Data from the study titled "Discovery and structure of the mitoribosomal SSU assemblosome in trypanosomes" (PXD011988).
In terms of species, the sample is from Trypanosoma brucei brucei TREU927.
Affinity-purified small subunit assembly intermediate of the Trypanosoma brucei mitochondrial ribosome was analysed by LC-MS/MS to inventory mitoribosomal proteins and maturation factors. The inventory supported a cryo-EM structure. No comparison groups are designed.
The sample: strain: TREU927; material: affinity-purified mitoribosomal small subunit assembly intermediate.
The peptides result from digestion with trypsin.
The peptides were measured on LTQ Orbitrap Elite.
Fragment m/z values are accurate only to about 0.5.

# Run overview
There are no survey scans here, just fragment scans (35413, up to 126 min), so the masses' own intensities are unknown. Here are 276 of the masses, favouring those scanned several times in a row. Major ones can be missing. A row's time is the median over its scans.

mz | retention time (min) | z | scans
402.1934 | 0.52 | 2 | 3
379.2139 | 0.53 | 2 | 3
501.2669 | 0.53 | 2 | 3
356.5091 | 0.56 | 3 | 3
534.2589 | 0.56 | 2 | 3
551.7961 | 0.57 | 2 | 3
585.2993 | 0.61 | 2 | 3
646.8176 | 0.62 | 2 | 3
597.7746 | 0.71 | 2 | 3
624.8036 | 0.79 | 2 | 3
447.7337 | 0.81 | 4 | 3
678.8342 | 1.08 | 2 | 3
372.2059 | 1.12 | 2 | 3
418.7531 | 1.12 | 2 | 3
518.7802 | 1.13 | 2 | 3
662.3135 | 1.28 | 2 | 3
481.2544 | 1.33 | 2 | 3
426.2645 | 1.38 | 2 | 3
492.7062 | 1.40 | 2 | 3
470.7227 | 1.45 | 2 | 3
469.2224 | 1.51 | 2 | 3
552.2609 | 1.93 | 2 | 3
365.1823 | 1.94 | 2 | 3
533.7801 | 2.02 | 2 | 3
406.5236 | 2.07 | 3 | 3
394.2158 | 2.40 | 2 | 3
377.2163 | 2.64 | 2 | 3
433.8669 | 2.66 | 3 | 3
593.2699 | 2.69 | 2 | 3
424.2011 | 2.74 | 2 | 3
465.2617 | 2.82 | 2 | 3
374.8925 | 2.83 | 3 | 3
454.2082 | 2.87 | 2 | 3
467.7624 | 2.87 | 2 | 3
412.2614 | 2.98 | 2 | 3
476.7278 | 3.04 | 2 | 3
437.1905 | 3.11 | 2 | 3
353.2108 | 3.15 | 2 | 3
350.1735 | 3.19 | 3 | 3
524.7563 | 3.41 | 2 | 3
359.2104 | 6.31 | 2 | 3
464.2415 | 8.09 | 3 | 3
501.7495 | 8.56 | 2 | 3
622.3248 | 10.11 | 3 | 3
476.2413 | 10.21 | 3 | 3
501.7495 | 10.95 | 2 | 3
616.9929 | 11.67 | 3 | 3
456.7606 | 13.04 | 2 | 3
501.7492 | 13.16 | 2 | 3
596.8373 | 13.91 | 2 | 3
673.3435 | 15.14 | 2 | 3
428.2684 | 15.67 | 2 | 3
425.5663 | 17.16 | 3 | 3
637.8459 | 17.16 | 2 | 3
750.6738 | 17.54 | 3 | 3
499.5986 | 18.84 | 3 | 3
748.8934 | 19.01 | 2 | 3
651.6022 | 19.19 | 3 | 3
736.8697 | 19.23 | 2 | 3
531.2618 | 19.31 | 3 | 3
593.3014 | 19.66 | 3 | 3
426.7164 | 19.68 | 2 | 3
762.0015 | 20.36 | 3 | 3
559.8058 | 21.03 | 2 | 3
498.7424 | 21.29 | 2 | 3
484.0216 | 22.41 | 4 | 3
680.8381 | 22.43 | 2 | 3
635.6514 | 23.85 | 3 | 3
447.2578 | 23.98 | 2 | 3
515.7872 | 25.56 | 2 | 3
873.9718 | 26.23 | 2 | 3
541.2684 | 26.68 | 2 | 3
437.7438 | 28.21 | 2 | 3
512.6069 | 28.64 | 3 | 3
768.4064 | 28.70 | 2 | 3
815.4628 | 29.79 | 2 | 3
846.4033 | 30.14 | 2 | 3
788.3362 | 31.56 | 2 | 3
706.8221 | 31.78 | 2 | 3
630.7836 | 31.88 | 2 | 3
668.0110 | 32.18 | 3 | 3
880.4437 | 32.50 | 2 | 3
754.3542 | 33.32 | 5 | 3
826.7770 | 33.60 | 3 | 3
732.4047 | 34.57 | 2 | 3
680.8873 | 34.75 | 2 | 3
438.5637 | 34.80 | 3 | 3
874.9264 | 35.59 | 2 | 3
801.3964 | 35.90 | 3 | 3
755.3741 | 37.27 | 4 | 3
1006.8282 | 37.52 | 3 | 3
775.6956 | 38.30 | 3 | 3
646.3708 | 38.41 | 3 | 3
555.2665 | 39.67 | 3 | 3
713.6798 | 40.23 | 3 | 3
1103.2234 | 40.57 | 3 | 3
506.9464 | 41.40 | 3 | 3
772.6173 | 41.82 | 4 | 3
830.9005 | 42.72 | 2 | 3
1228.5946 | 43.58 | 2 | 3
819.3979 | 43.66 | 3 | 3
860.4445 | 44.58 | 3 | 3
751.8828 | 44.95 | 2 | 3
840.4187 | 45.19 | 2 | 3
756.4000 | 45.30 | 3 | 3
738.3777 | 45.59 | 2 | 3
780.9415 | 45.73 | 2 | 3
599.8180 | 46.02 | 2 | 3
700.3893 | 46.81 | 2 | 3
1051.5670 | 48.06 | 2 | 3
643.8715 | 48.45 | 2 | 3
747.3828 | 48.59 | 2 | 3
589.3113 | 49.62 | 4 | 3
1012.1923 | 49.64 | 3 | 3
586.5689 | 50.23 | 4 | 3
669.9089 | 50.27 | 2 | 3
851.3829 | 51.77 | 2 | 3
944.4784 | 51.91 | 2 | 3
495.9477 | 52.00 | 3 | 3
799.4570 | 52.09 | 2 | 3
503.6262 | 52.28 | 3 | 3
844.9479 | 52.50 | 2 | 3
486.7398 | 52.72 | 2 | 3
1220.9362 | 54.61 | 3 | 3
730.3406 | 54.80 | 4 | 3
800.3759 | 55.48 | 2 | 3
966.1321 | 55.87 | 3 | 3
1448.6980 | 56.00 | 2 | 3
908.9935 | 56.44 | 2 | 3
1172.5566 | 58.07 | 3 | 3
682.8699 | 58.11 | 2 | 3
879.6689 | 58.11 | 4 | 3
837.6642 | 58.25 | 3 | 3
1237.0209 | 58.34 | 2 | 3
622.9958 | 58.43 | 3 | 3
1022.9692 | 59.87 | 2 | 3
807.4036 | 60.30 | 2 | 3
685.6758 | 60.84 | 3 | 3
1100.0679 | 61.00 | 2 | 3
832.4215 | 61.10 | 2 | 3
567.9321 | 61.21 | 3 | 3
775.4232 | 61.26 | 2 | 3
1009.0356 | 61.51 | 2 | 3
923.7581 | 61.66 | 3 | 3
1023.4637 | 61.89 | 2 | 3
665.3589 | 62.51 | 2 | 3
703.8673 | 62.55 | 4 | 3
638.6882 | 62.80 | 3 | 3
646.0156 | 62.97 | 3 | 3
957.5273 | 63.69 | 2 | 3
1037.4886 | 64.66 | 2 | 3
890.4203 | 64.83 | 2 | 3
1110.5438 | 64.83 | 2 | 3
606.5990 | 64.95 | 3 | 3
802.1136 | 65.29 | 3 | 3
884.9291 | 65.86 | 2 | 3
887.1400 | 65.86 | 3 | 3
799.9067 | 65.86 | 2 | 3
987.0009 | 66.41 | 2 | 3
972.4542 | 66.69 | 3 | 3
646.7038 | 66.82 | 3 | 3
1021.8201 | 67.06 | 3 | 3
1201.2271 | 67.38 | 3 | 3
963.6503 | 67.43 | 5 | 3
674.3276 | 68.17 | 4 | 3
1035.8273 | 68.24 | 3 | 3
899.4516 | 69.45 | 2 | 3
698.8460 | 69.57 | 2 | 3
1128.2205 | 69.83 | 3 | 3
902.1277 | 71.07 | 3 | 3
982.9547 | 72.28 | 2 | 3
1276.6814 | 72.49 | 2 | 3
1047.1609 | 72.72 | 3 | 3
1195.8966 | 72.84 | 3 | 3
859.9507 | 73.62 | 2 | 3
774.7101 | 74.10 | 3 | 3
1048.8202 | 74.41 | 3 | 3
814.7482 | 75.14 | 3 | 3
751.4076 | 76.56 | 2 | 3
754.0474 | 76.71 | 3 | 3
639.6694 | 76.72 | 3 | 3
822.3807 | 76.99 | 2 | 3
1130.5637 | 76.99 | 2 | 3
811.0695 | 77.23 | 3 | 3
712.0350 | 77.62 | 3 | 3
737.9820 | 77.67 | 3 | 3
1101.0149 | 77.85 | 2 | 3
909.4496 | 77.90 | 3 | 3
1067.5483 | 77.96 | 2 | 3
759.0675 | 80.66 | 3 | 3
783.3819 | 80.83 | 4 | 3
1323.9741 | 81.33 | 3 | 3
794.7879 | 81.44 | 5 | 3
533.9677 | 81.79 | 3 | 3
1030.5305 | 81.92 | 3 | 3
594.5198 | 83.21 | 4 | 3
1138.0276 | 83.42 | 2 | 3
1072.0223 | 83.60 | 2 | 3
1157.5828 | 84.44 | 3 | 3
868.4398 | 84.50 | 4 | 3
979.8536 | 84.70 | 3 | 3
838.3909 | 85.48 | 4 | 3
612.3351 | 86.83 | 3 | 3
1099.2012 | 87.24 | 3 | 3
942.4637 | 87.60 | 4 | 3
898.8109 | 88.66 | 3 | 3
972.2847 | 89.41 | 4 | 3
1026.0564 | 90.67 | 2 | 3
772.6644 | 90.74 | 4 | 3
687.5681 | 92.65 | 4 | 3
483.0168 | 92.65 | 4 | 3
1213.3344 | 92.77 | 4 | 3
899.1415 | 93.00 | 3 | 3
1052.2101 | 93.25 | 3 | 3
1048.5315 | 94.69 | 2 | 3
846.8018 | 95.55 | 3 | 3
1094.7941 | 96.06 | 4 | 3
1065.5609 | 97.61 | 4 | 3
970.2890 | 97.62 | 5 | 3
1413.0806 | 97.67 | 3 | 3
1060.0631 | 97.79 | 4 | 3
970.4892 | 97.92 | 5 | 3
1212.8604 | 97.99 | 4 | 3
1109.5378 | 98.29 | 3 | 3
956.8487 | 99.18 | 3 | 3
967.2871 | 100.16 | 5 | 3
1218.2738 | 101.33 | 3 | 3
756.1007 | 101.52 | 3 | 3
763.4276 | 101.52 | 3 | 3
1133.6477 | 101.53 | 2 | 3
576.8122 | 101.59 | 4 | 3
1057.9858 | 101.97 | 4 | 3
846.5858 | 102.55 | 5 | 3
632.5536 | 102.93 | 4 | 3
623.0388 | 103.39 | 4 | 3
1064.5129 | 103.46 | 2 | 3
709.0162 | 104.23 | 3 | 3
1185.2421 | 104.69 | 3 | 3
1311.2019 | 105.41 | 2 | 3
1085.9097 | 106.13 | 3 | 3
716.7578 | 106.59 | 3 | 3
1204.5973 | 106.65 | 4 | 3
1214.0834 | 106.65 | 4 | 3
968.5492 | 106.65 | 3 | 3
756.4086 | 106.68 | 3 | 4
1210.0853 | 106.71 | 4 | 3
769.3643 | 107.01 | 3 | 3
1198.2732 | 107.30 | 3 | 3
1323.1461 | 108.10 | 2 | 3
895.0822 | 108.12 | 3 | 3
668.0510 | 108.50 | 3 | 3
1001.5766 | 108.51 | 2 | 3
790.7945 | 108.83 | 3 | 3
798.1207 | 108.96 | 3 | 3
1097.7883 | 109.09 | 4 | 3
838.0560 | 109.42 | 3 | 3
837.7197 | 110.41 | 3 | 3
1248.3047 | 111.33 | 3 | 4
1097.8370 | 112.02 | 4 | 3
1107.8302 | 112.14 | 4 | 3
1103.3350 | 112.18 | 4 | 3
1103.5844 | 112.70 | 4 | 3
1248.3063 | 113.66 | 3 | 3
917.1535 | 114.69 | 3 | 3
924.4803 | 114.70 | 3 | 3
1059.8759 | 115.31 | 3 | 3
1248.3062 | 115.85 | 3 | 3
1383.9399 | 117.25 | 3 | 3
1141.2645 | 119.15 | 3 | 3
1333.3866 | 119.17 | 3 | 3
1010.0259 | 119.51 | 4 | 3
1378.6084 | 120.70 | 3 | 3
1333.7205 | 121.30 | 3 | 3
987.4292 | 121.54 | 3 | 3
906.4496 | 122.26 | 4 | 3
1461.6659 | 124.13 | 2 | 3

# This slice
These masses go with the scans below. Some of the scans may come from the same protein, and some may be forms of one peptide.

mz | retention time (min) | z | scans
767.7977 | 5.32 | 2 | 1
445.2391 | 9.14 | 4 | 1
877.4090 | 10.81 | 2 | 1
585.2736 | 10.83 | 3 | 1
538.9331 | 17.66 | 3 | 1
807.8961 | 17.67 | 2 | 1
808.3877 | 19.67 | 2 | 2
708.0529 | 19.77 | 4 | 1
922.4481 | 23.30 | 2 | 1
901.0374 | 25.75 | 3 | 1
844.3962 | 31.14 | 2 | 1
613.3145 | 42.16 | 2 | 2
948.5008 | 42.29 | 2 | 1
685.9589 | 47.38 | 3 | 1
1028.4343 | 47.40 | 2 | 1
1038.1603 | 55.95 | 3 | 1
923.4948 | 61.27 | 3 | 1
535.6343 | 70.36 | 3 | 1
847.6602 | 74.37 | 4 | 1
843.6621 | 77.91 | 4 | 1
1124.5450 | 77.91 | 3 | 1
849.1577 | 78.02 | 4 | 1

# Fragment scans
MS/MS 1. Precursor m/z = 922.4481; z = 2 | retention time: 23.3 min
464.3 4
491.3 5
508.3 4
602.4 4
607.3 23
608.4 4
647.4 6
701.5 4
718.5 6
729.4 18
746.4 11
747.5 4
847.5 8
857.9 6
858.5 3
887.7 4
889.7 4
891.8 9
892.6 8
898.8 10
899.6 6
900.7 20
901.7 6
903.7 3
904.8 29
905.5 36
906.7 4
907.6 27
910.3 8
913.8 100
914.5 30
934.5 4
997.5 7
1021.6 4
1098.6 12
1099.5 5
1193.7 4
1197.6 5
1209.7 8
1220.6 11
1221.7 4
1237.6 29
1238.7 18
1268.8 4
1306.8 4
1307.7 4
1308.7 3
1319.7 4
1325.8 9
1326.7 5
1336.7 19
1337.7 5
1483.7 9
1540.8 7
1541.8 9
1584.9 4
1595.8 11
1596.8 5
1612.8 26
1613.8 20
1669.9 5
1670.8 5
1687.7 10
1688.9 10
Fragment assignments: y4 at 508.3; y5 +V at 607.3; y8 +SSE at 910.3; y9 +S at 997.5; y10 +T at 1098.6; y11 +V at 1197.6; y12 +A at 1268.8; y13 +G at 1325.8; y15 +SQ at 1540.8; y16 +F at 1687.7; b6 at 647.4; b7 +V at 746.4; b8 +T at 847.5; b9 +S at 934.5; b10 +S at 1021.6; b12 +SE at 1237.6; b13 +V at 1336.7; b14 +F at 1483.7; b15 +E at 1612.8; y16-NH3 at 1670.8; b7-NH3 at 729.4; b12-NH3 at 1220.6; b13-NH3 at 1319.7; b15-NH3 at 1595.8; a12 at 1209.7; parent-H2O 2+ at 913.8; y5 isotope at 608.4; b7 isotope at 747.5; y10 isotope at 1099.5; b12-NH3 isotope at 1221.7; b12 isotope at 1238.7; y13 isotope at 1326.7; b13 isotope at 1337.7; b15-NH3 isotope at 1596.8; b15 isotope at 1613.8; y16 isotope at 1688.9
Ranking:
  RFSQGAVTSSSEVFEGR, 0.99

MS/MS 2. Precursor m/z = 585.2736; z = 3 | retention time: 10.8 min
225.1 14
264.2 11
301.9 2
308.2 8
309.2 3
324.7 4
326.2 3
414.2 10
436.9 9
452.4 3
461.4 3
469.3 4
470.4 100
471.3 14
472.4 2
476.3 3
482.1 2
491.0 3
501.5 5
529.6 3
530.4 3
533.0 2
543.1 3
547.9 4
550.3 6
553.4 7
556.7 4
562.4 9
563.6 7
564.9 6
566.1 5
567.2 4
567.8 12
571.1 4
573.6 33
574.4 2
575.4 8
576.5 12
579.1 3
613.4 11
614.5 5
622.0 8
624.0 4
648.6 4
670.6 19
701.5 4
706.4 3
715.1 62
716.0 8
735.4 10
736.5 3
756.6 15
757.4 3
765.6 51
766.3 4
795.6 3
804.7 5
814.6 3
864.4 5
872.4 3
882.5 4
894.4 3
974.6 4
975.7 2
Fragment assignments: y7 at 735.4; y8 +H at 872.4; y8 2+ at 436.9; y11 2+ +LWA at 622.0; y13 2+ +GE at 715.1; y14 2+ +T at 765.6; b2 +SH at 225.1; b3 +T at 326.2; b8 at 882.5; b12 2+ at 624.0; y14-H2O 2+ at 756.6; y7 isotope at 736.5
Ranking:
  SHTGELWAHGVAC[+57.0215]NSK, 0.99

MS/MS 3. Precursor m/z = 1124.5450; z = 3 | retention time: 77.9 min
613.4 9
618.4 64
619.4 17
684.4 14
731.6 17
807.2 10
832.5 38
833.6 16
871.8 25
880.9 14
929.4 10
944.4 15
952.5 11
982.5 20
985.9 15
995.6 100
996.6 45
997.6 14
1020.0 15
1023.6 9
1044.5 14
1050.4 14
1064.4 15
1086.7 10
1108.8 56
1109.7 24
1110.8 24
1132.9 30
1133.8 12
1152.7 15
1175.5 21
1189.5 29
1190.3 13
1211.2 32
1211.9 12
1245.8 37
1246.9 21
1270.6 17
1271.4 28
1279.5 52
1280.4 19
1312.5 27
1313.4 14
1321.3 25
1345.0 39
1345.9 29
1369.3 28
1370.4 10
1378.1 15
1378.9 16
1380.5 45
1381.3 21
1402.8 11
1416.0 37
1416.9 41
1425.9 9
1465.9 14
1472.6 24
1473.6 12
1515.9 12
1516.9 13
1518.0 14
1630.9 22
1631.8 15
Fragment assignments: y5 at 618.4; y6 +L at 731.6; y7 +T at 832.5; y8 +Y at 995.6; y9 +I at 1108.8; y10 +H at 1245.8; y12 +GY at 1465.9; y15 2+ +DEF at 929.4; y16 2+ +I at 985.9; y21 2+ at 1279.5; y22 2+ +M at 1345.0; y23 2+ +A at 1380.5; y24 2+ +A at 1416.0; y25 2+ +L at 1472.6; b6 at 613.4; b7 +A at 684.4; b9 +MH at 952.5; b10 +A at 1023.6; b11 +E at 1152.7; b13 +HI at 1402.8; b14 +I at 1515.9; b15 +D at 1630.9; b18 2+ +EFG at 982.5; b19 2+ +Y at 1064.4; b20 2+ +H at 1132.9; b23 2+ +IYT at 1321.3; y13 2+ or b15-H2O 2+ at 807.2; y14 2+ or b16-H2O 2+ at 871.8; y5 isotope at 619.4; y7 isotope at 833.6; y8 isotope at 996.6; y9 isotope at 1109.7; y10 isotope at 1246.9; b14 isotope at 1516.9; b15 isotope at 1631.8
Ranking:
  DAELLAAMHAEHIIDEFGYHIYTLPSMQR, 0.99

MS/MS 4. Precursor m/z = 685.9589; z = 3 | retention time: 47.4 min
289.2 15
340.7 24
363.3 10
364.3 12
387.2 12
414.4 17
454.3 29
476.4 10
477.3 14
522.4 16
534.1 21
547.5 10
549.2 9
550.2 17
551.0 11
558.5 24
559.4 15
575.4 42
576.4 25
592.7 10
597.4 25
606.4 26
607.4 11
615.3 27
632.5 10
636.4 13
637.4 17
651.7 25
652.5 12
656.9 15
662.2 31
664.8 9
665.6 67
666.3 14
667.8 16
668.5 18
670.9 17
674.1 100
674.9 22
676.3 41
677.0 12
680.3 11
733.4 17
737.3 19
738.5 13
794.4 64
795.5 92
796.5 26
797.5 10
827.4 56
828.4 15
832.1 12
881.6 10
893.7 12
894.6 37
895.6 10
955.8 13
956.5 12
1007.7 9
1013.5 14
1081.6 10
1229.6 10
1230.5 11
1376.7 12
Fragment assignments: y3 +C[+57.0215]FK at 454.3; y5 +PE at 680.3; y5 2+ at 340.7; y6 +F at 827.4; y6 2+ at 414.4; y7 +E at 956.5; y8 2+ +S at 522.4; y11 2+ +DGS at 651.7; b9 at 1013.5; b11 +SE at 1229.6; b11 2+ at 615.3; b12 +F at 1376.7; b11-H2O 2+ at 606.4; b13 2+ or b6-NH3 at 737.3; y6 isotope at 828.4
Ranking:
  KEDFSFDGSSEFPEC[+57.0215]FK, 0.99

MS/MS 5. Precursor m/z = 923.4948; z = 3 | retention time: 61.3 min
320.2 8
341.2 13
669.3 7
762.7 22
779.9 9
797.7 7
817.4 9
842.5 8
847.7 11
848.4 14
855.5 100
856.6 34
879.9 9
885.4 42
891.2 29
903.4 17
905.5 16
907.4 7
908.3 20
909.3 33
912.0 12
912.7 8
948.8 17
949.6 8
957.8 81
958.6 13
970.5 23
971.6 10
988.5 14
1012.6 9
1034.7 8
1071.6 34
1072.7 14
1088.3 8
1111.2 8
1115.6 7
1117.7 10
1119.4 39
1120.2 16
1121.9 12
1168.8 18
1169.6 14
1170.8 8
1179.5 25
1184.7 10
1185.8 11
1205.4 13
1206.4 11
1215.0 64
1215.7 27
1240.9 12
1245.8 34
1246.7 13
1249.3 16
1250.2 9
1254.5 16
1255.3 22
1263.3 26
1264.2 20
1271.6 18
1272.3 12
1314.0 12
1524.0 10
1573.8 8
Fragment assignments: y7 at 855.5; y8 +D at 970.5; y9 +T at 1071.6; y10 +L at 1184.7; y11 +E at 1314.0; y13 +PL at 1524.0; y13 2+ at 762.7; y17 2+ at 1012.6; y19 2+ +FA at 1121.9; y20 2+ +D at 1179.5; y21 2+ +A at 1215.0; y22 2+ +I at 1271.6; b3 +NLI at 341.2; b9 at 988.5; b10 +E at 1117.7; b11 +K at 1245.8; b17 2+ at 957.8; b22 2+ at 1255.3; y15 2+ or b16-H2O 2+ at 891.2; y16 2+ or b17-H2O 2+ at 948.8; y7 isotope at 856.6; y8 isotope at 971.6; y9 isotope at 1072.7; b11 isotope at 1246.7
Ranking:
  NLIADFAKDEKPLELTDPQLQELK, 0.99

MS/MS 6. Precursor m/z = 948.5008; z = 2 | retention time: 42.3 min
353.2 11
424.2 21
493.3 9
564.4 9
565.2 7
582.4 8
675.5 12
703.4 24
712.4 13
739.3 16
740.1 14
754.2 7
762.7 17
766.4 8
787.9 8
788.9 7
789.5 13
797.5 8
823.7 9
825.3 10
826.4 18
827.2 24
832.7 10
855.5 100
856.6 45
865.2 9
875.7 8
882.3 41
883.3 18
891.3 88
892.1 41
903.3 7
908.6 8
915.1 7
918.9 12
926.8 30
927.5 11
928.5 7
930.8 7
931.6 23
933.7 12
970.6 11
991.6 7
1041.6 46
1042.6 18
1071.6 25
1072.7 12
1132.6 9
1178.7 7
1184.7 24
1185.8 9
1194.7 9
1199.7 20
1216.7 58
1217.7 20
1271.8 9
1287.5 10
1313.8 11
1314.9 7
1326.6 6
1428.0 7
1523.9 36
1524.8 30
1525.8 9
Relative to scan 5, this peptide measures about 872.48 Da lighter. Recurring here: scan 5's y7, y8, y9, y10, y11, y13 and y13 2+.
Fragment assignments: y7 at 855.5; y8 +D at 970.6; y9 +T at 1071.6; y10 +L at 1184.7; y11 +E at 1313.8; y13 +PL at 1523.9; y13 2+ at 762.7; y14 2+ +K at 826.4; y15 2+ +E at 891.3; b6 at 712.4; b9 +LTD at 1041.6; b15 2+ at 875.7; y15-H2O 2+ at 882.3; b8-H2O at 908.6; a7 at 797.5; y7 isotope at 856.6; b9 isotope at 1042.6; y9 isotope at 1072.7; y10 isotope at 1185.8; y11 isotope at 1314.9; y13 isotope at 1524.8
Ranking:
  DEKPLELTDPQLQELK, 0.99

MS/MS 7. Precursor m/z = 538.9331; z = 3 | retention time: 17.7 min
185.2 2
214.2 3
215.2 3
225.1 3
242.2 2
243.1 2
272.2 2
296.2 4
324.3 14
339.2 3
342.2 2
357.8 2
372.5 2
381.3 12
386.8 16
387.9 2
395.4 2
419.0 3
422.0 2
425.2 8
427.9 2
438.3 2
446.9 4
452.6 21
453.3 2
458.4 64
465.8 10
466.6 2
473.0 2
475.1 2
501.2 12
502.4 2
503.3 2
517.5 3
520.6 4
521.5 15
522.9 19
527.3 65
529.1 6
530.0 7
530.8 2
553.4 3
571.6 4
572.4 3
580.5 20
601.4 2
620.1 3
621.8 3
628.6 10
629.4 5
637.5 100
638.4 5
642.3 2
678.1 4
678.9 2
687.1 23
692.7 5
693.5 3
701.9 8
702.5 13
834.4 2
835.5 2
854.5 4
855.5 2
Fragment assignments: y6 2+ at 386.8; y8 2+ +GT at 465.8; y9 2+ +N at 522.9; y10 2+ +D at 580.5; y11 2+ +N at 637.5; y12 2+ +V at 687.1; y12 3+ at 458.4; b3 +EIV at 342.2; b10 2+ at 527.3; b2-H2O at 225.1; b3-H2O at 324.3; b4-H2O at 438.3; b5-H2O at 553.4; a2 at 215.2; y3-H2O or y10-H2O 3+ at 381.3; y11-H2O 2+ or y11-NH3 2+ at 628.6
Ranking:
  EIVNDNGTPLYHSR, 0.90

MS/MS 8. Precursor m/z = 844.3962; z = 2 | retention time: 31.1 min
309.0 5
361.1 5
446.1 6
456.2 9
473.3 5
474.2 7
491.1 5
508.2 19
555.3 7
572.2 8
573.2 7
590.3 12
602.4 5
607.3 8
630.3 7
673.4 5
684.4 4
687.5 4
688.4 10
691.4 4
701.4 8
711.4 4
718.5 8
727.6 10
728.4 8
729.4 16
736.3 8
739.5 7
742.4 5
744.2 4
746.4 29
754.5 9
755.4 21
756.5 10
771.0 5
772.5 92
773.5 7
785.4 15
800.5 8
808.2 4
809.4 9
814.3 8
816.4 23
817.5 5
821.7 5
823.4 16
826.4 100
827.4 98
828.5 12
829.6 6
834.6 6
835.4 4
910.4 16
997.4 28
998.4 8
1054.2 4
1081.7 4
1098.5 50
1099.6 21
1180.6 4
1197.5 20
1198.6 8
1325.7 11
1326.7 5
Compared with scan 1, this peptide measures about 156.10 Da lighter. Shared peaks include scan 1's y4, y5, y8, y9, y10, y11 and y13. Moved by the same mass: scan 1's b7 to 590.3 (b6 here), b8 to 691.4 (b7 here).
Fragment assignments: y3 +EGR at 361.1; y4 +F at 508.2; y5 +V at 607.3; y6 +E at 736.3; y7 +S at 823.4; y8 +S at 910.4; y8 2+ at 456.2; y9 +S at 997.4; y10 +T at 1098.5; y11 +V at 1197.5; y13 +GA at 1325.7; y14 2+ +Q at 727.6; y15 2+ +S at 771.0; b6 at 590.3; b7 +T at 691.4; b5-H2O at 473.3; b5-NH3 at 474.2; b6-H2O at 572.2; b7-H2O at 673.4; y9 isotope at 998.4; y10 isotope at 1099.6; y11 isotope at 1198.6; y13 isotope at 1326.7
Ranking:
  FSQGAVTSSSEVFEGR, 0.99

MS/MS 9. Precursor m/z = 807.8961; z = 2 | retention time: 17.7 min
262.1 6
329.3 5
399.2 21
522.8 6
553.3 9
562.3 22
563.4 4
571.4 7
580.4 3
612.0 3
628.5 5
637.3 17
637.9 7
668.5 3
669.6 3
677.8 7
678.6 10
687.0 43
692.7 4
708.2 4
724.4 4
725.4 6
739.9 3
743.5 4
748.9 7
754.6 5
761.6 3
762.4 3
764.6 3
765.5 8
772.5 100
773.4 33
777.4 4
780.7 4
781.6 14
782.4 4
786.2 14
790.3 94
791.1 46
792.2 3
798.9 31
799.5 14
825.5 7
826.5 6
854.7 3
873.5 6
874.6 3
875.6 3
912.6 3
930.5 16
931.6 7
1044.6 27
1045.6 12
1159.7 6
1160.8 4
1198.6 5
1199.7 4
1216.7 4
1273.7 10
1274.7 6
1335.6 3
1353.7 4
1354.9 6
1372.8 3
The same neutral mass as scan 7, in a different charge state and at about the same time. Shared peaks include scan 7's y10 2+, y11 2+ and y12 2+.
Fragment assignments: y2 +SR at 262.1; y3 +H at 399.2; y4 +Y at 562.3; y6 +PL at 772.5; y7 +T at 873.5; y8 +G at 930.5; y9 +N at 1044.6; y10 +D at 1159.7; y10 2+ at 580.4; y11 +N at 1273.7; y11 2+ at 637.3; y12 +V at 1372.8; y12 2+ at 687.0; y13 2+ +I at 743.5; b5 at 571.4; b11 at 1216.7; b12 +H at 1353.7; b5-H2O at 553.3; b7-H2O at 724.4; b7-NH3 at 725.4; b8-H2O at 825.5; b11-H2O at 1198.6; b12-H2O at 1335.6; parent-H2O 2+ at 798.9; y4 isotope at 563.4; y6 isotope at 773.4; y7 isotope at 874.6; y8 isotope at 931.6; y9 isotope at 1045.6; y10 isotope at 1160.8; y11 isotope at 1274.7
Ranking:
  EIVNDNGTPLYHSR, 0.99

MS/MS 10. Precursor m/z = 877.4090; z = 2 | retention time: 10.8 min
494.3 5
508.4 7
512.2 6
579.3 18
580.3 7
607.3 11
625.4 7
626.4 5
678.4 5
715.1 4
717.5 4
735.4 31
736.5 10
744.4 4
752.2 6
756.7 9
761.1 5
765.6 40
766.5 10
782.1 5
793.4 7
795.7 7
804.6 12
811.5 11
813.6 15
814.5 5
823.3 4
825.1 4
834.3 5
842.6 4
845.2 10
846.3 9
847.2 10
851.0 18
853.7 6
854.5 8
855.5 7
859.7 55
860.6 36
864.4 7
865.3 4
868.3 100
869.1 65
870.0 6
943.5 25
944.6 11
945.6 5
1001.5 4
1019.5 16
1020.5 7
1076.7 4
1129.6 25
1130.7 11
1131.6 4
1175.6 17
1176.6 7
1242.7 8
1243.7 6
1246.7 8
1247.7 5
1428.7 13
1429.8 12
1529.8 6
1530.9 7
The same neutral mass as scan 2, at another charge and at about the same time. The peaks in common include scan 2's y7, y13 2+ and y14 2+.
Fragment assignments: y4 at 508.4; y5 +A at 579.3; y6 +V at 678.4; y7 +G at 735.4; y9 +AH at 943.5; y10 +W at 1129.6; y11 +L at 1242.7; y13 +GE at 1428.7; y13 2+ at 715.1; y14 +T at 1529.8; y14 2+ at 765.6; b5 at 512.2; b6 +L at 625.4; b7 +W at 811.5; b9 +AH at 1019.5; b10 +G at 1076.7; b11 +V at 1175.6; b12 +A at 1246.7; b15 2+ +C[+57.0215]NS at 804.6; y7-H2O at 717.5; b5-H2O at 494.3; b6-H2O at 607.3; b7-H2O at 793.4; b8-H2O at 864.4; b9-H2O at 1001.5; y8-H2O or a8 at 854.5; parent-H2O 2+ at 868.3; y5 isotope at 580.3; y7 isotope at 736.5; b8-H2O isotope at 865.3; y9 isotope at 944.6; b9 isotope at 1020.5; y10 isotope at 1130.7; b11 isotope at 1176.6; y11 isotope at 1243.7; b12 isotope at 1247.7; y13 isotope at 1429.8; y14 isotope at 1530.9
Ranking:
  SHTGELWAHGVAC[+57.0215]NSK, 0.99

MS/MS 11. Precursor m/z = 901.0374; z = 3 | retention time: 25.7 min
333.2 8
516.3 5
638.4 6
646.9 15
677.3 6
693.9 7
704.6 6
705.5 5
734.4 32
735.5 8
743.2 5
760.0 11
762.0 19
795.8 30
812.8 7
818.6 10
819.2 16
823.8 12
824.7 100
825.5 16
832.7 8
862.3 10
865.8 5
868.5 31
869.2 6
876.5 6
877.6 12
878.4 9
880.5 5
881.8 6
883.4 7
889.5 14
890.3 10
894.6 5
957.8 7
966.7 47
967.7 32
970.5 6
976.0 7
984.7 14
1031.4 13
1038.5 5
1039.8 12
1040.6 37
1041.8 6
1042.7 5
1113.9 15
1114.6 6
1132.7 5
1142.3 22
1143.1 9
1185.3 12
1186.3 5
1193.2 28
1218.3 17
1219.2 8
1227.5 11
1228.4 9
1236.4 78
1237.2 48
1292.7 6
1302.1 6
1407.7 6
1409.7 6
Fragment assignments: y3 +TGR at 333.2; y7 at 677.3; y8 +G at 734.4; y9 +C[+57.0215] at 894.6; y10 +H at 1031.4; y10 2+ at 516.3; y11 +T at 1132.7; y12 2+ +C[+57.0215] at 646.9; y13 +D at 1407.7; y15 2+ +QQ at 832.7; y17 2+ +HM at 966.7; y18 2+ +F at 1039.8; y19 2+ +F at 1113.9; y20 2+ +G at 1142.3; y20 3+ at 762.0; y22 2+ +ST at 1236.4; y22 3+ at 824.7; y23 3+ +M at 868.5; b9 at 1038.5; b12 +QQD at 1409.7; b16 2+ at 984.7; b21 2+ at 1185.3; y11-H2O at 1114.6; b8-H2O or y16-NH3 2+ at 889.5; y8 isotope at 735.5
Ranking:
  VMSTGFFHMQQDC[+57.0215]THC[+57.0215]GGTGETGR, 0.99

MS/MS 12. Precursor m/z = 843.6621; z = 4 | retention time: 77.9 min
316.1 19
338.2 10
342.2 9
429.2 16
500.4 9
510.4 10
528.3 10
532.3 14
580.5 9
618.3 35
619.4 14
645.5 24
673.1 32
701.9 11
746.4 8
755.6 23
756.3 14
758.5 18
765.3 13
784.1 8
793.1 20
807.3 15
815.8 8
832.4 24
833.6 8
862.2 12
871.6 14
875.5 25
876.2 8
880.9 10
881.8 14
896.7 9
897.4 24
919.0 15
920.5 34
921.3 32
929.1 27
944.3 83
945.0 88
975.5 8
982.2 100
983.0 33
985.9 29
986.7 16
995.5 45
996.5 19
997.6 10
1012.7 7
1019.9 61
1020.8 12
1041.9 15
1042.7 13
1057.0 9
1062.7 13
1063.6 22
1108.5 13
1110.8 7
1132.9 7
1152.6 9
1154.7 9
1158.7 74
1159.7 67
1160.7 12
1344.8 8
Same neutral mass as scan 3, at another charge and at about the same time. Recurring here: that scan's b20 2+, y5, y7, y8, y9, y15 2+, y16 2+ and y22 2+.
Fragment assignments: y5 at 618.3; y7 +TL at 832.4; y8 +Y at 995.5; y9 +I at 1108.5; y15 2+ at 929.1; y16 2+ +I at 985.9; y18 2+ +HI at 1110.8; y22 2+ at 1344.8; y24 3+ +AA at 944.3; y26 3+ +LL at 1019.9; y27 3+ +E at 1062.7; b3 +DAE at 316.1; b4 +L at 429.2; b11 at 1152.6; b12 2+ +H at 645.5; b13 2+ +I at 701.9; b14 2+ +I at 758.5; b15 2+ +D at 815.8; b20 2+ at 1132.9; b20 3+ at 755.6; b17-H2O 2+ at 945.0; y14 2+ or b16-H2O 2+ at 871.6; b18 2+ or y25 3+ at 982.2; y5 isotope at 619.4; y7 isotope at 833.6; y8 isotope at 996.5
Ranking:
  DAELLAAMHAEHIIDEFGYHIYTLPSMQR, 0.99

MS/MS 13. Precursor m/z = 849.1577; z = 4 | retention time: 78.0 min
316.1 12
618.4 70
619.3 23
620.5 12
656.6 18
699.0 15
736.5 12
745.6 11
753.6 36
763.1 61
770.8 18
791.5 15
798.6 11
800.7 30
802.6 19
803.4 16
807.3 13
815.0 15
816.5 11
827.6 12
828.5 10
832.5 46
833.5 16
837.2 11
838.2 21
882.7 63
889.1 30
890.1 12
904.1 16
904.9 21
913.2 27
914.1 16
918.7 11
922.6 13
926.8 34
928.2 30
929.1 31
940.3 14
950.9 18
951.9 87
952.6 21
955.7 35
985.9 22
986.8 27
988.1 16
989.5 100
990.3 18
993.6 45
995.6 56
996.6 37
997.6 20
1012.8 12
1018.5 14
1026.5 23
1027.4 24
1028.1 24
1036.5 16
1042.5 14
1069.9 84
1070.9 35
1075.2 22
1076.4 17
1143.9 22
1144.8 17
Against scan 12, this peptide measures about 21.98 Da heavier. Recurring here: scan 12's b3, y5, y7, y8, y15 2+ and y16 2+. Moved by the same mass, divided by the ion's charge: that scan's b12 2+ to 656.6, b20 2+ to 1143.9, b20 3+ to 763.1, y24 3+ to 951.9, y27 3+ to 1069.9.
Fragment assignments: y5 at 618.4; y7 +TL at 832.5; y8 +Y at 995.6; y15 2+ at 929.1; y16 2+ +I at 985.9; y17 2+ +I at 1042.5; y20 3+ +AE[+21.9819]H at 815.0; y23 3+ +AMH at 928.2; y24 3+ +A at 951.9; y25 3+ +L at 989.5; y27 3+ +EL at 1069.9; b3 +DAE at 316.1; b12 2+ at 656.6; b18 2+ at 993.6; b19 2+ +Y at 1075.2; b20 2+ +H at 1143.9; b20 3+ at 763.1; b21 3+ +I at 800.7; y5 isotope at 619.3; y7 isotope at 833.5; y8 isotope at 996.6
Ranking:
  DAELLAAMHAEHIIDEFGYHIYTLPSMQR plus a sodium ion in place of a proton (+21.982 Da), site not determined, 0.90

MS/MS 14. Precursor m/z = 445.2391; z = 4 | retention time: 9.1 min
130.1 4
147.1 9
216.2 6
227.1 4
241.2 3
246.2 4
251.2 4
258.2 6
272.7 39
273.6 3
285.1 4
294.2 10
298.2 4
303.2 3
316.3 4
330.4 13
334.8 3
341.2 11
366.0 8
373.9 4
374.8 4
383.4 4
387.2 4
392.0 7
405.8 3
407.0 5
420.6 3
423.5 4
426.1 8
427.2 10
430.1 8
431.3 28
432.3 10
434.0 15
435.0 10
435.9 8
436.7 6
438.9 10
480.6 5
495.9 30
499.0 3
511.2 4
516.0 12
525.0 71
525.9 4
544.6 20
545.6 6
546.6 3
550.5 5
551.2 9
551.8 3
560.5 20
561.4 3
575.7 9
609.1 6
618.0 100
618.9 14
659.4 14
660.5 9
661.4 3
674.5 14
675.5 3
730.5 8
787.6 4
Fragment assignments: y1 +K at 147.1; y2 +F at 294.2; y3 +H at 431.3; y4 2+ +I at 272.7; y5 +D at 659.4; y5 2+ at 330.4; y6 +A at 730.5; y7 +G at 787.6; b2 +TR at 258.2; b6 2+ at 334.8; b10 2+ at 525.0; b11 2+ +A at 560.5; b12 2+ +D at 618.0; b13 2+ +I at 674.5; b2-NH3 at 241.2; b8-H2O 2+ at 438.9; b10-H2O 2+ at 516.0; y3 isotope at 432.3
Ranking:
  TRKPQGPEPGADIHFK, 0.99

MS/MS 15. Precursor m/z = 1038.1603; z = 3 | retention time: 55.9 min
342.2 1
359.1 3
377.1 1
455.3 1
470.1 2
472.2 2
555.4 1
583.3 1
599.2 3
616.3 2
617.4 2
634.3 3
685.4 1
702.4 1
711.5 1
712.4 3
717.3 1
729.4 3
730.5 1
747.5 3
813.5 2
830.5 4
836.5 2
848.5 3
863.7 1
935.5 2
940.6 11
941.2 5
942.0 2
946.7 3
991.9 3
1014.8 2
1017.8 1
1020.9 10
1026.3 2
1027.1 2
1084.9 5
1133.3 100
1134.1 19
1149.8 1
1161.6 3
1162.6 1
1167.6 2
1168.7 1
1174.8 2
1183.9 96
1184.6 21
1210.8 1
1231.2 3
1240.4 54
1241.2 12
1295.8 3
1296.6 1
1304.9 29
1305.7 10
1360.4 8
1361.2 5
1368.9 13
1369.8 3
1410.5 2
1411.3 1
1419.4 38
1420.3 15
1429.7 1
Fragment assignments: y7 at 836.5; y18 2+ at 991.9; y20 2+ +GE at 1084.9; y21 2+ +P at 1133.3; y22 2+ +T at 1183.9; y23 2+ +I at 1240.4; y24 2+ +E at 1304.9; y25 2+ +Q at 1368.9; y26 3+ +T at 946.7; b5 at 634.3; b6 +I at 747.5; b7 +T at 848.5; y23-H2O 2+ at 1231.2; y24-H2O 2+ at 1295.8; y26-H2O 3+ at 940.6; b3-H2O at 359.1; b6-H2O at 729.4; y26 2+ or b26 2+ at 1419.4; b6-H2O isotope at 730.5
Ranking:
  FQTQEITPGEVSLVEATDESDRAFGETR, 0.90

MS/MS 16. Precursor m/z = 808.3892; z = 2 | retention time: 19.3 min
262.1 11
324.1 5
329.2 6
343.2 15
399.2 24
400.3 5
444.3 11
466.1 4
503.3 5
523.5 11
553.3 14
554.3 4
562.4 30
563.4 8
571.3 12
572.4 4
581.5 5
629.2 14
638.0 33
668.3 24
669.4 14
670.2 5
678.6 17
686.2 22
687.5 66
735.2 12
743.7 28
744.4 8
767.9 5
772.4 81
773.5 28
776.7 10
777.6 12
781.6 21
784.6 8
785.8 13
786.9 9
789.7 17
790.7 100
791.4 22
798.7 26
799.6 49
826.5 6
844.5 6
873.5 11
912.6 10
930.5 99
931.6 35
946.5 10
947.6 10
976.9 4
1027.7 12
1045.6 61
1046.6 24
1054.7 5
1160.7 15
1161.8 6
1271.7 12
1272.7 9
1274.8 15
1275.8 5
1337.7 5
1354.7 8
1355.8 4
Relative to scan 9, this peptide measures about 0.99 Da heavier. Recurring here: that scan's b5, y2, y3, y4, y6, y7, y8 and y12 2+.
Fragment assignments: y2 +SR at 262.1; y3 +H at 399.2; y4 +Y at 562.4; y6 +PL at 772.4; y7 +T at 873.5; y8 +G at 930.5; y8 2+ at 466.1; y9 +N[+0.9840] at 1045.6; y9 2+ at 523.5; y10 +D at 1160.7; y11 +N at 1274.8; y11 2+ at 638.0; y12 2+ +V at 687.5; b5 at 571.3; b6 +N[+0.9840] at 686.2; b8 +GT at 844.5; b10 +PL at 1054.7; b12 +YH at 1354.7; y8-H2O at 912.6; b3-H2O at 324.1; b5-H2O at 553.3; b6-H2O at 668.3; b8-H2O at 826.5; b12-NH3 at 1337.7; parent-H2O 2+ at 799.6; y3 isotope at 400.3; y4 isotope at 563.4; b5 isotope at 572.4; y6 isotope at 773.5; y8 isotope at 931.6; y9 isotope at 1046.6; y10 isotope at 1161.8; y11 isotope at 1275.8
Ranking:
  EIVNDN[+0.9840]GTPLYHSR, 0.99

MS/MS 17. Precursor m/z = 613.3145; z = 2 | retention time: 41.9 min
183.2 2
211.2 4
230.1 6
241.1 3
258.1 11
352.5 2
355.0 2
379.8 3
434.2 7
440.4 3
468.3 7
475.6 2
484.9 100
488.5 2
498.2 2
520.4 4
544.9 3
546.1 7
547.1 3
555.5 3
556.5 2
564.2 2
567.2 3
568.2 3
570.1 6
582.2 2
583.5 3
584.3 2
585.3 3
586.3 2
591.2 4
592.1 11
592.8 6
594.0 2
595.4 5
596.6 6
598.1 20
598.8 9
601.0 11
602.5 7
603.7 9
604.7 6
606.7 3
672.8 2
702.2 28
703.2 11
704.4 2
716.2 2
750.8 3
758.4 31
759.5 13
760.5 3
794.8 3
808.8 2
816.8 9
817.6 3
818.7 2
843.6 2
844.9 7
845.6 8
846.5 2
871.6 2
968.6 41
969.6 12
Fragment assignments: y6 at 758.4; y8 +PL at 968.6; y8 2+ at 484.9; b2 +WA at 258.1; b4 +PL at 468.3; a2 at 230.1; a4 at 440.4; y6 isotope at 759.5; y8 isotope at 969.6
Ranking:
  WAPLPDELER, 0.99

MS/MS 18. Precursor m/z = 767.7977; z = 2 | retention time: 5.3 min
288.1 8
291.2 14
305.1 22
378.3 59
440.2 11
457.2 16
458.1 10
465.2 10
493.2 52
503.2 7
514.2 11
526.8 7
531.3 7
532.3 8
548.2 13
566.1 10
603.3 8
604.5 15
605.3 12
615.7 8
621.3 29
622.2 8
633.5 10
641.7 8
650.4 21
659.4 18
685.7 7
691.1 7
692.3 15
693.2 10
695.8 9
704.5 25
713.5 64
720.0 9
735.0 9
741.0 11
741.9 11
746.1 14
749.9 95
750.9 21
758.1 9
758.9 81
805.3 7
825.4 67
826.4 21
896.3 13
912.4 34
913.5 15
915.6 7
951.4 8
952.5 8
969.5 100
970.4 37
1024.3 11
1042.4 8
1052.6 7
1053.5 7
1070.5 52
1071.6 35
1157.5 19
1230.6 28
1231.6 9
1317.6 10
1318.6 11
Fragment assignments: y3 +GSK at 291.2; y4 +S at 378.3; y5 +D at 493.2; y6 +Q at 621.3; y8 +GF at 825.4; y9 +S at 912.4; y10 +G at 969.5; y11 +T at 1070.5; y12 +C[+57.0215] at 1230.6; y12 2+ at 615.7; y13 +S at 1317.6; y13 2+ at 659.4; b3 +C[+57.0215]GS at 305.1; b4 +C[+57.0215] at 465.2; b5 +T at 566.1; b10 at 1042.4; b11 +D at 1157.5; y6-H2O at 603.3; y10-H2O at 951.4; y10-NH3 at 952.5; y11-H2O at 1052.6; y11-H2O 2+ at 526.8; b5-H2O at 548.2; b7-H2O at 692.3; b9-H2O at 896.3; parent-H2O 2+ at 758.9; y6 isotope at 622.2; y8 isotope at 826.4; y9 isotope at 913.5; y10 isotope at 970.4; y11 isotope at 1071.6; y12 isotope at 1231.6
Ranking:
  C[+57.0215]GSC[+57.0215]TGSGFQDSGSK, 0.99

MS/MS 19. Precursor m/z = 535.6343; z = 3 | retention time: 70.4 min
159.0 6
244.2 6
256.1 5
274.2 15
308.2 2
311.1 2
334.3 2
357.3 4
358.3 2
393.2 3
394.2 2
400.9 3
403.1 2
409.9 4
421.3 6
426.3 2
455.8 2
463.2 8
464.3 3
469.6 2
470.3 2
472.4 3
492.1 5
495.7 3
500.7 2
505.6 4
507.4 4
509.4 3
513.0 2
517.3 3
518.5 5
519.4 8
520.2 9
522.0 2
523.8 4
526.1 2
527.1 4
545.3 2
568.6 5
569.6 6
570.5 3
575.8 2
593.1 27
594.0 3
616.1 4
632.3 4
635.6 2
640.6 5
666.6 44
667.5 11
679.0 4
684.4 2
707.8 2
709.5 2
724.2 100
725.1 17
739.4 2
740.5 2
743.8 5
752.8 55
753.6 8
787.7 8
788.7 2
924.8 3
Fragment assignments: y2 +PK at 244.2; y3 +L at 357.3; y4 +L at 470.3; y5 +V at 569.6; y6 +A at 640.6; y7 +F at 787.7; y8 +H at 924.8; y8 2+ at 463.2; y10 2+ +FI at 593.1; y11 2+ +F at 666.6; y12 2+ +D at 724.2; y13 2+ +G at 752.8; b3 +TGD at 274.2; b4 +F at 421.3; b7 2+ +FIH at 409.9; y5 isotope at 570.5; y7 isotope at 788.7
Ranking:
  TGDFFIHFAVLLPK, 0.99

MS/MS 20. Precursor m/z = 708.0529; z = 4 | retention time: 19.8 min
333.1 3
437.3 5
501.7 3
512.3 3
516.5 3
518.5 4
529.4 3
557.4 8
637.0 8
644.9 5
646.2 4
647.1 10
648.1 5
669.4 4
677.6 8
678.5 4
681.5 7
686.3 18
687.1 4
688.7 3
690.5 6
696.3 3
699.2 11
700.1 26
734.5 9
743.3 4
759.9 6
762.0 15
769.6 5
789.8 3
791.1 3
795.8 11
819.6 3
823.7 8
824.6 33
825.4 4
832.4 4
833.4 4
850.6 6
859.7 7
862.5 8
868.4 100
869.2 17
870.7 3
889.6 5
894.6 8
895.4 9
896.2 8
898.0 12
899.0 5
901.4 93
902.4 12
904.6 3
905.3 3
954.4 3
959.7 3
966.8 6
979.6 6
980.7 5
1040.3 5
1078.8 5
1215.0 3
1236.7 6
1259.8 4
Relative to scan 11, this peptide measures about 128.09 Da heavier. The peaks in common include scan 11's y7, y8, y9, y12 2+, y15 2+, y20 3+, y22 3+ and y23 3+.
Fragment assignments: y7 at 677.6; y8 +G at 734.5; y9 +C[+57.0215] at 894.6; y12 2+ +C[+57.0215]TH at 647.1; y15 2+ +QQD at 832.4; y16 2+ +M at 898.0; y20 3+ at 762.0; y21 3+ +T at 795.8; y22 3+ +S at 824.6; y23 3+ +M at 868.4; y24 3+ +V at 901.4; b13 2+ at 769.6; y24-H2O 3+ at 895.4; b5-H2O at 529.4; y7 isotope at 678.5
Ranking:
  KVMSTGFFHMQQDC[+57.0215]THC[+57.0215]GGTGETGR, 0.99

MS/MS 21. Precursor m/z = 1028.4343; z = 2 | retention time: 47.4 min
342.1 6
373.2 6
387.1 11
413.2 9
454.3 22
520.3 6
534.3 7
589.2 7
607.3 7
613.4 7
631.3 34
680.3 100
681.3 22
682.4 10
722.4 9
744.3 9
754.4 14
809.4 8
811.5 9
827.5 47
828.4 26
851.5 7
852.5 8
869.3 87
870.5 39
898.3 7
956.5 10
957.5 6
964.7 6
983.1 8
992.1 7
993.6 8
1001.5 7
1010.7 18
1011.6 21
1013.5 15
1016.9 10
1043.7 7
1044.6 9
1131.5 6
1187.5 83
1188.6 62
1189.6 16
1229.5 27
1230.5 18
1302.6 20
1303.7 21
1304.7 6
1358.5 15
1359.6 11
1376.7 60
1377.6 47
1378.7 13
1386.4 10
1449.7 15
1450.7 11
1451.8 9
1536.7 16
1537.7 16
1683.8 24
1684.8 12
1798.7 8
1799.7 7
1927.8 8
The same neutral mass as scan 4, in a different charge state and at about the same time. Shared peaks include scan 4's b9, b11, b12, y3, y5, y6 and y7.
Fragment assignments: y3 +C[+57.0215]FK at 454.3; y5 +PE at 680.3; y6 +F at 827.5; y7 +E at 956.5; y8 +S at 1043.7; y10 +GS at 1187.5; y11 +D at 1302.6; y12 +F at 1449.7; y13 +S at 1536.7; y14 +F at 1683.8; y15 +D at 1798.7; y16 +E at 1927.8; y16 2+ at 964.7; b3 +KED at 373.2; b4 +F at 520.3; b5 +S at 607.3; b6 +F at 754.4; b7 +D at 869.3; b9 +GS at 1013.5; b11 +SE at 1229.5; b12 +F at 1376.7; y6-H2O at 809.4; b5-H2O at 589.2; b7-H2O at 851.5; b7-NH3 at 852.5; b12-H2O at 1358.5; y5 isotope at 681.3; y6 isotope at 828.4; b7 isotope at 870.5; y7 isotope at 957.5; y10 isotope at 1188.6; b11 isotope at 1230.5; b12 isotope at 1377.6; y12 isotope at 1450.7; y13 isotope at 1537.7; y14 isotope at 1684.8; y15 isotope at 1799.7
Ranking:
  KEDFSFDGSSEFPEC[+57.0215]FK, 0.99

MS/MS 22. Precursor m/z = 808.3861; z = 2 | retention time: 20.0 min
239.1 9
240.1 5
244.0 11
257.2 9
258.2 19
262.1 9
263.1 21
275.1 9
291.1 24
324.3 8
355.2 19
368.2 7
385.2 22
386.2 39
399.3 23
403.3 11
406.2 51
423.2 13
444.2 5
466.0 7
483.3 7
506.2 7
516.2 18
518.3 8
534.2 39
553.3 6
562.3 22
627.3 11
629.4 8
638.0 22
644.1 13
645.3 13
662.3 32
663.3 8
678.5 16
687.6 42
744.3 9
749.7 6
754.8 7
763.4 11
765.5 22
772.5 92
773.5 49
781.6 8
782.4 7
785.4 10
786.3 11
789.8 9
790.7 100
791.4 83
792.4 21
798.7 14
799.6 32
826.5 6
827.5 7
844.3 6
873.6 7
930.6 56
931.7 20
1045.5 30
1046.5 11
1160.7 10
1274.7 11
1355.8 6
The same precursor as scan 16. Recurring here: scan 16's y7, y8, y8 2+, y9, y10, y11, y11 2+ and y12 2+.
Fragment assignments: y2 +SR at 262.1; y3 +H at 399.3; y4 +Y at 562.3; y6 +PL at 772.5; y7 +T at 873.6; y8 +G at 930.6; y8 2+ at 466.0; y9 +N[+0.9840] at 1045.5; y10 +D at 1160.7; y11 +N at 1274.7; y11 2+ at 638.0; y12 2+ +V at 687.6; y13 2+ +I at 744.3; b8 at 844.3; y12-H2O at 1355.8; b3-H2O at 324.3; b5-H2O at 553.3; b8-H2O at 826.5; b8-NH3 at 827.5; parent-H2O 2+ at 799.6; y6 isotope at 773.5; y8 isotope at 931.7; y9 isotope at 1046.5
Ranking:
  EIVNDN[+0.9840]GTPLYHSR, 0.99

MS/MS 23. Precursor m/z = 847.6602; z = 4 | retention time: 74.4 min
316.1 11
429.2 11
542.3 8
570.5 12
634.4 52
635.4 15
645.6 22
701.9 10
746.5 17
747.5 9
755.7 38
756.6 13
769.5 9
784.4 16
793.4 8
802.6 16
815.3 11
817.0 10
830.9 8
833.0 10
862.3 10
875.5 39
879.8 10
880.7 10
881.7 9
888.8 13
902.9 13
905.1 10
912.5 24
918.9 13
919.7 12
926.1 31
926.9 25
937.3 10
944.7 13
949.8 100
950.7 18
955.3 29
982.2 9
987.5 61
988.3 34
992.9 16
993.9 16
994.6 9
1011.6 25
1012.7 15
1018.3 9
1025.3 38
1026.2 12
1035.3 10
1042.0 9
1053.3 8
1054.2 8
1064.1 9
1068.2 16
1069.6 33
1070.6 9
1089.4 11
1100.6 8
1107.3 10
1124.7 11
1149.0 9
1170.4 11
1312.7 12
Relative to scan 12, this peptide measures about 15.99 Da heavier. Recurring here: scan 12's b3, b4, b12 2+, b13 2+ and b20 3+. Shifted by that mass, divided by the ion's charge: scan 12's y5 to 634.4, y8 to 1011.6, y9 to 1124.7, y15 2+ to 937.3, y16 2+ to 993.9.
Fragment assignments: y5 at 634.4; y8 +YTL at 1011.6; y9 +I at 1124.7; y15 2+ at 937.3; y16 2+ +I at 993.9; y23 3+ at 926.1; y24 3+ +A at 949.8; y25 3+ +L at 987.5; b3 +DAE at 316.1; b4 +L at 429.2; b5 +L at 542.3; b8 +AAM at 815.3; b12 2+ at 645.6; b13 2+ +I at 701.9; b16 2+ +IDE at 880.7; b19 2+ +FGY at 1064.1; b20 3+ +H at 755.7; y5 isotope at 635.4; y8 isotope at 1012.7
Ranking:
  DAELLAAMHAEHIIDEFGYHIYTLPSM[+15.9949]QR, 0.99

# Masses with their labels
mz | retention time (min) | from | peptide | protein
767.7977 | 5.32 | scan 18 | C[+57.0215]GSC[+57.0215]TGSGFQDSGSK | Chaperone protein DNAJ, putative (Q38EC6)
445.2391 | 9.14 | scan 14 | TRKPQGPEPGADIHFK | Chaperone protein DNAJ, putative (Q38EC6)
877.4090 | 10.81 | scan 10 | SHTGELWAHGVAC[+57.0215]NSK | REH2
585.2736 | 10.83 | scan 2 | SHTGELWAHGVAC[+57.0215]NSK | REH2
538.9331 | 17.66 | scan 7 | EIVNDNGTPLYHSR | REH2
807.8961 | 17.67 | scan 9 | EIVNDNGTPLYHSR | REH2
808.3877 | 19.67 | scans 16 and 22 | EIVNDN[+0.9840]GTPLYHSR | REH2
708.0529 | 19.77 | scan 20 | KVMSTGFFHMQQDC[+57.0215]THC[+57.0215]GGTGETGR | Chaperone protein DNAJ, putative (Q38EC6)
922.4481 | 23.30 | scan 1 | RFSQGAVTSSSEVFEGR | REH2
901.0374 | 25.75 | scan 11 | VMSTGFFHMQQDC[+57.0215]THC[+57.0215]GGTGETGR | Chaperone protein DNAJ, putative (Q38EC6)
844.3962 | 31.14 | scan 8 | FSQGAVTSSSEVFEGR | REH2
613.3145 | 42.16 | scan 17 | WAPLPDELER | REH2
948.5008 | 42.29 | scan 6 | DEKPLELTDPQLQELK | Chaperone protein DNAJ, putative (Q38EC6)
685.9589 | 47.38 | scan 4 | KEDFSFDGSSEFPEC[+57.0215]FK | REH2
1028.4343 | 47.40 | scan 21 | KEDFSFDGSSEFPEC[+57.0215]FK | REH2
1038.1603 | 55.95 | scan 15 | FQTQEITPGEVSLVEATDESDRAFGETR | REH2
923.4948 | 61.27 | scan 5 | NLIADFAKDEKPLELTDPQLQELK | Chaperone protein DNAJ, putative (Q38EC6)
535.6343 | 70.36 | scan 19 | TGDFFIHFAVLLPK | Chaperone protein DNAJ, putative (Q38EC6)
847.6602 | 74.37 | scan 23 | DAELLAAMHAEHIIDEFGYHIYTLPSM[+15.9949]QR | REH2
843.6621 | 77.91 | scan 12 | DAELLAAMHAEHIIDEFGYHIYTLPSMQR | REH2
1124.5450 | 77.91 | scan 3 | DAELLAAMHAEHIIDEFGYHIYTLPSMQR | REH2
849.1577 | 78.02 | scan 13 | DAELLAAMHAEHIIDEFGYHIYTLPSMQR with a sodium ion in place of a proton (+21.982 Da) (unlocalised) | REH2

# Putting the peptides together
- Scans 1, 2, 3, 4, 7, 8, 9, 10, 12, 13, 15, 16, 17, 21, 22 and 23: 8 peptides of RNA editing associated helicase 2 (REH2, Q581T1). These scans cover residues 31-75, 94-124, 131-175 and 187-196 of its 2167 residues.
- Scans 5, 6, 11, 14, 18, 19 and 20: 7 peptides of Chaperone protein DNAJ, putative (Tb09.211.0330, Q38EC6). These scans cover residues 68-83, 107-121, 133-157, 281-294 and 302-325 of its 334 residues.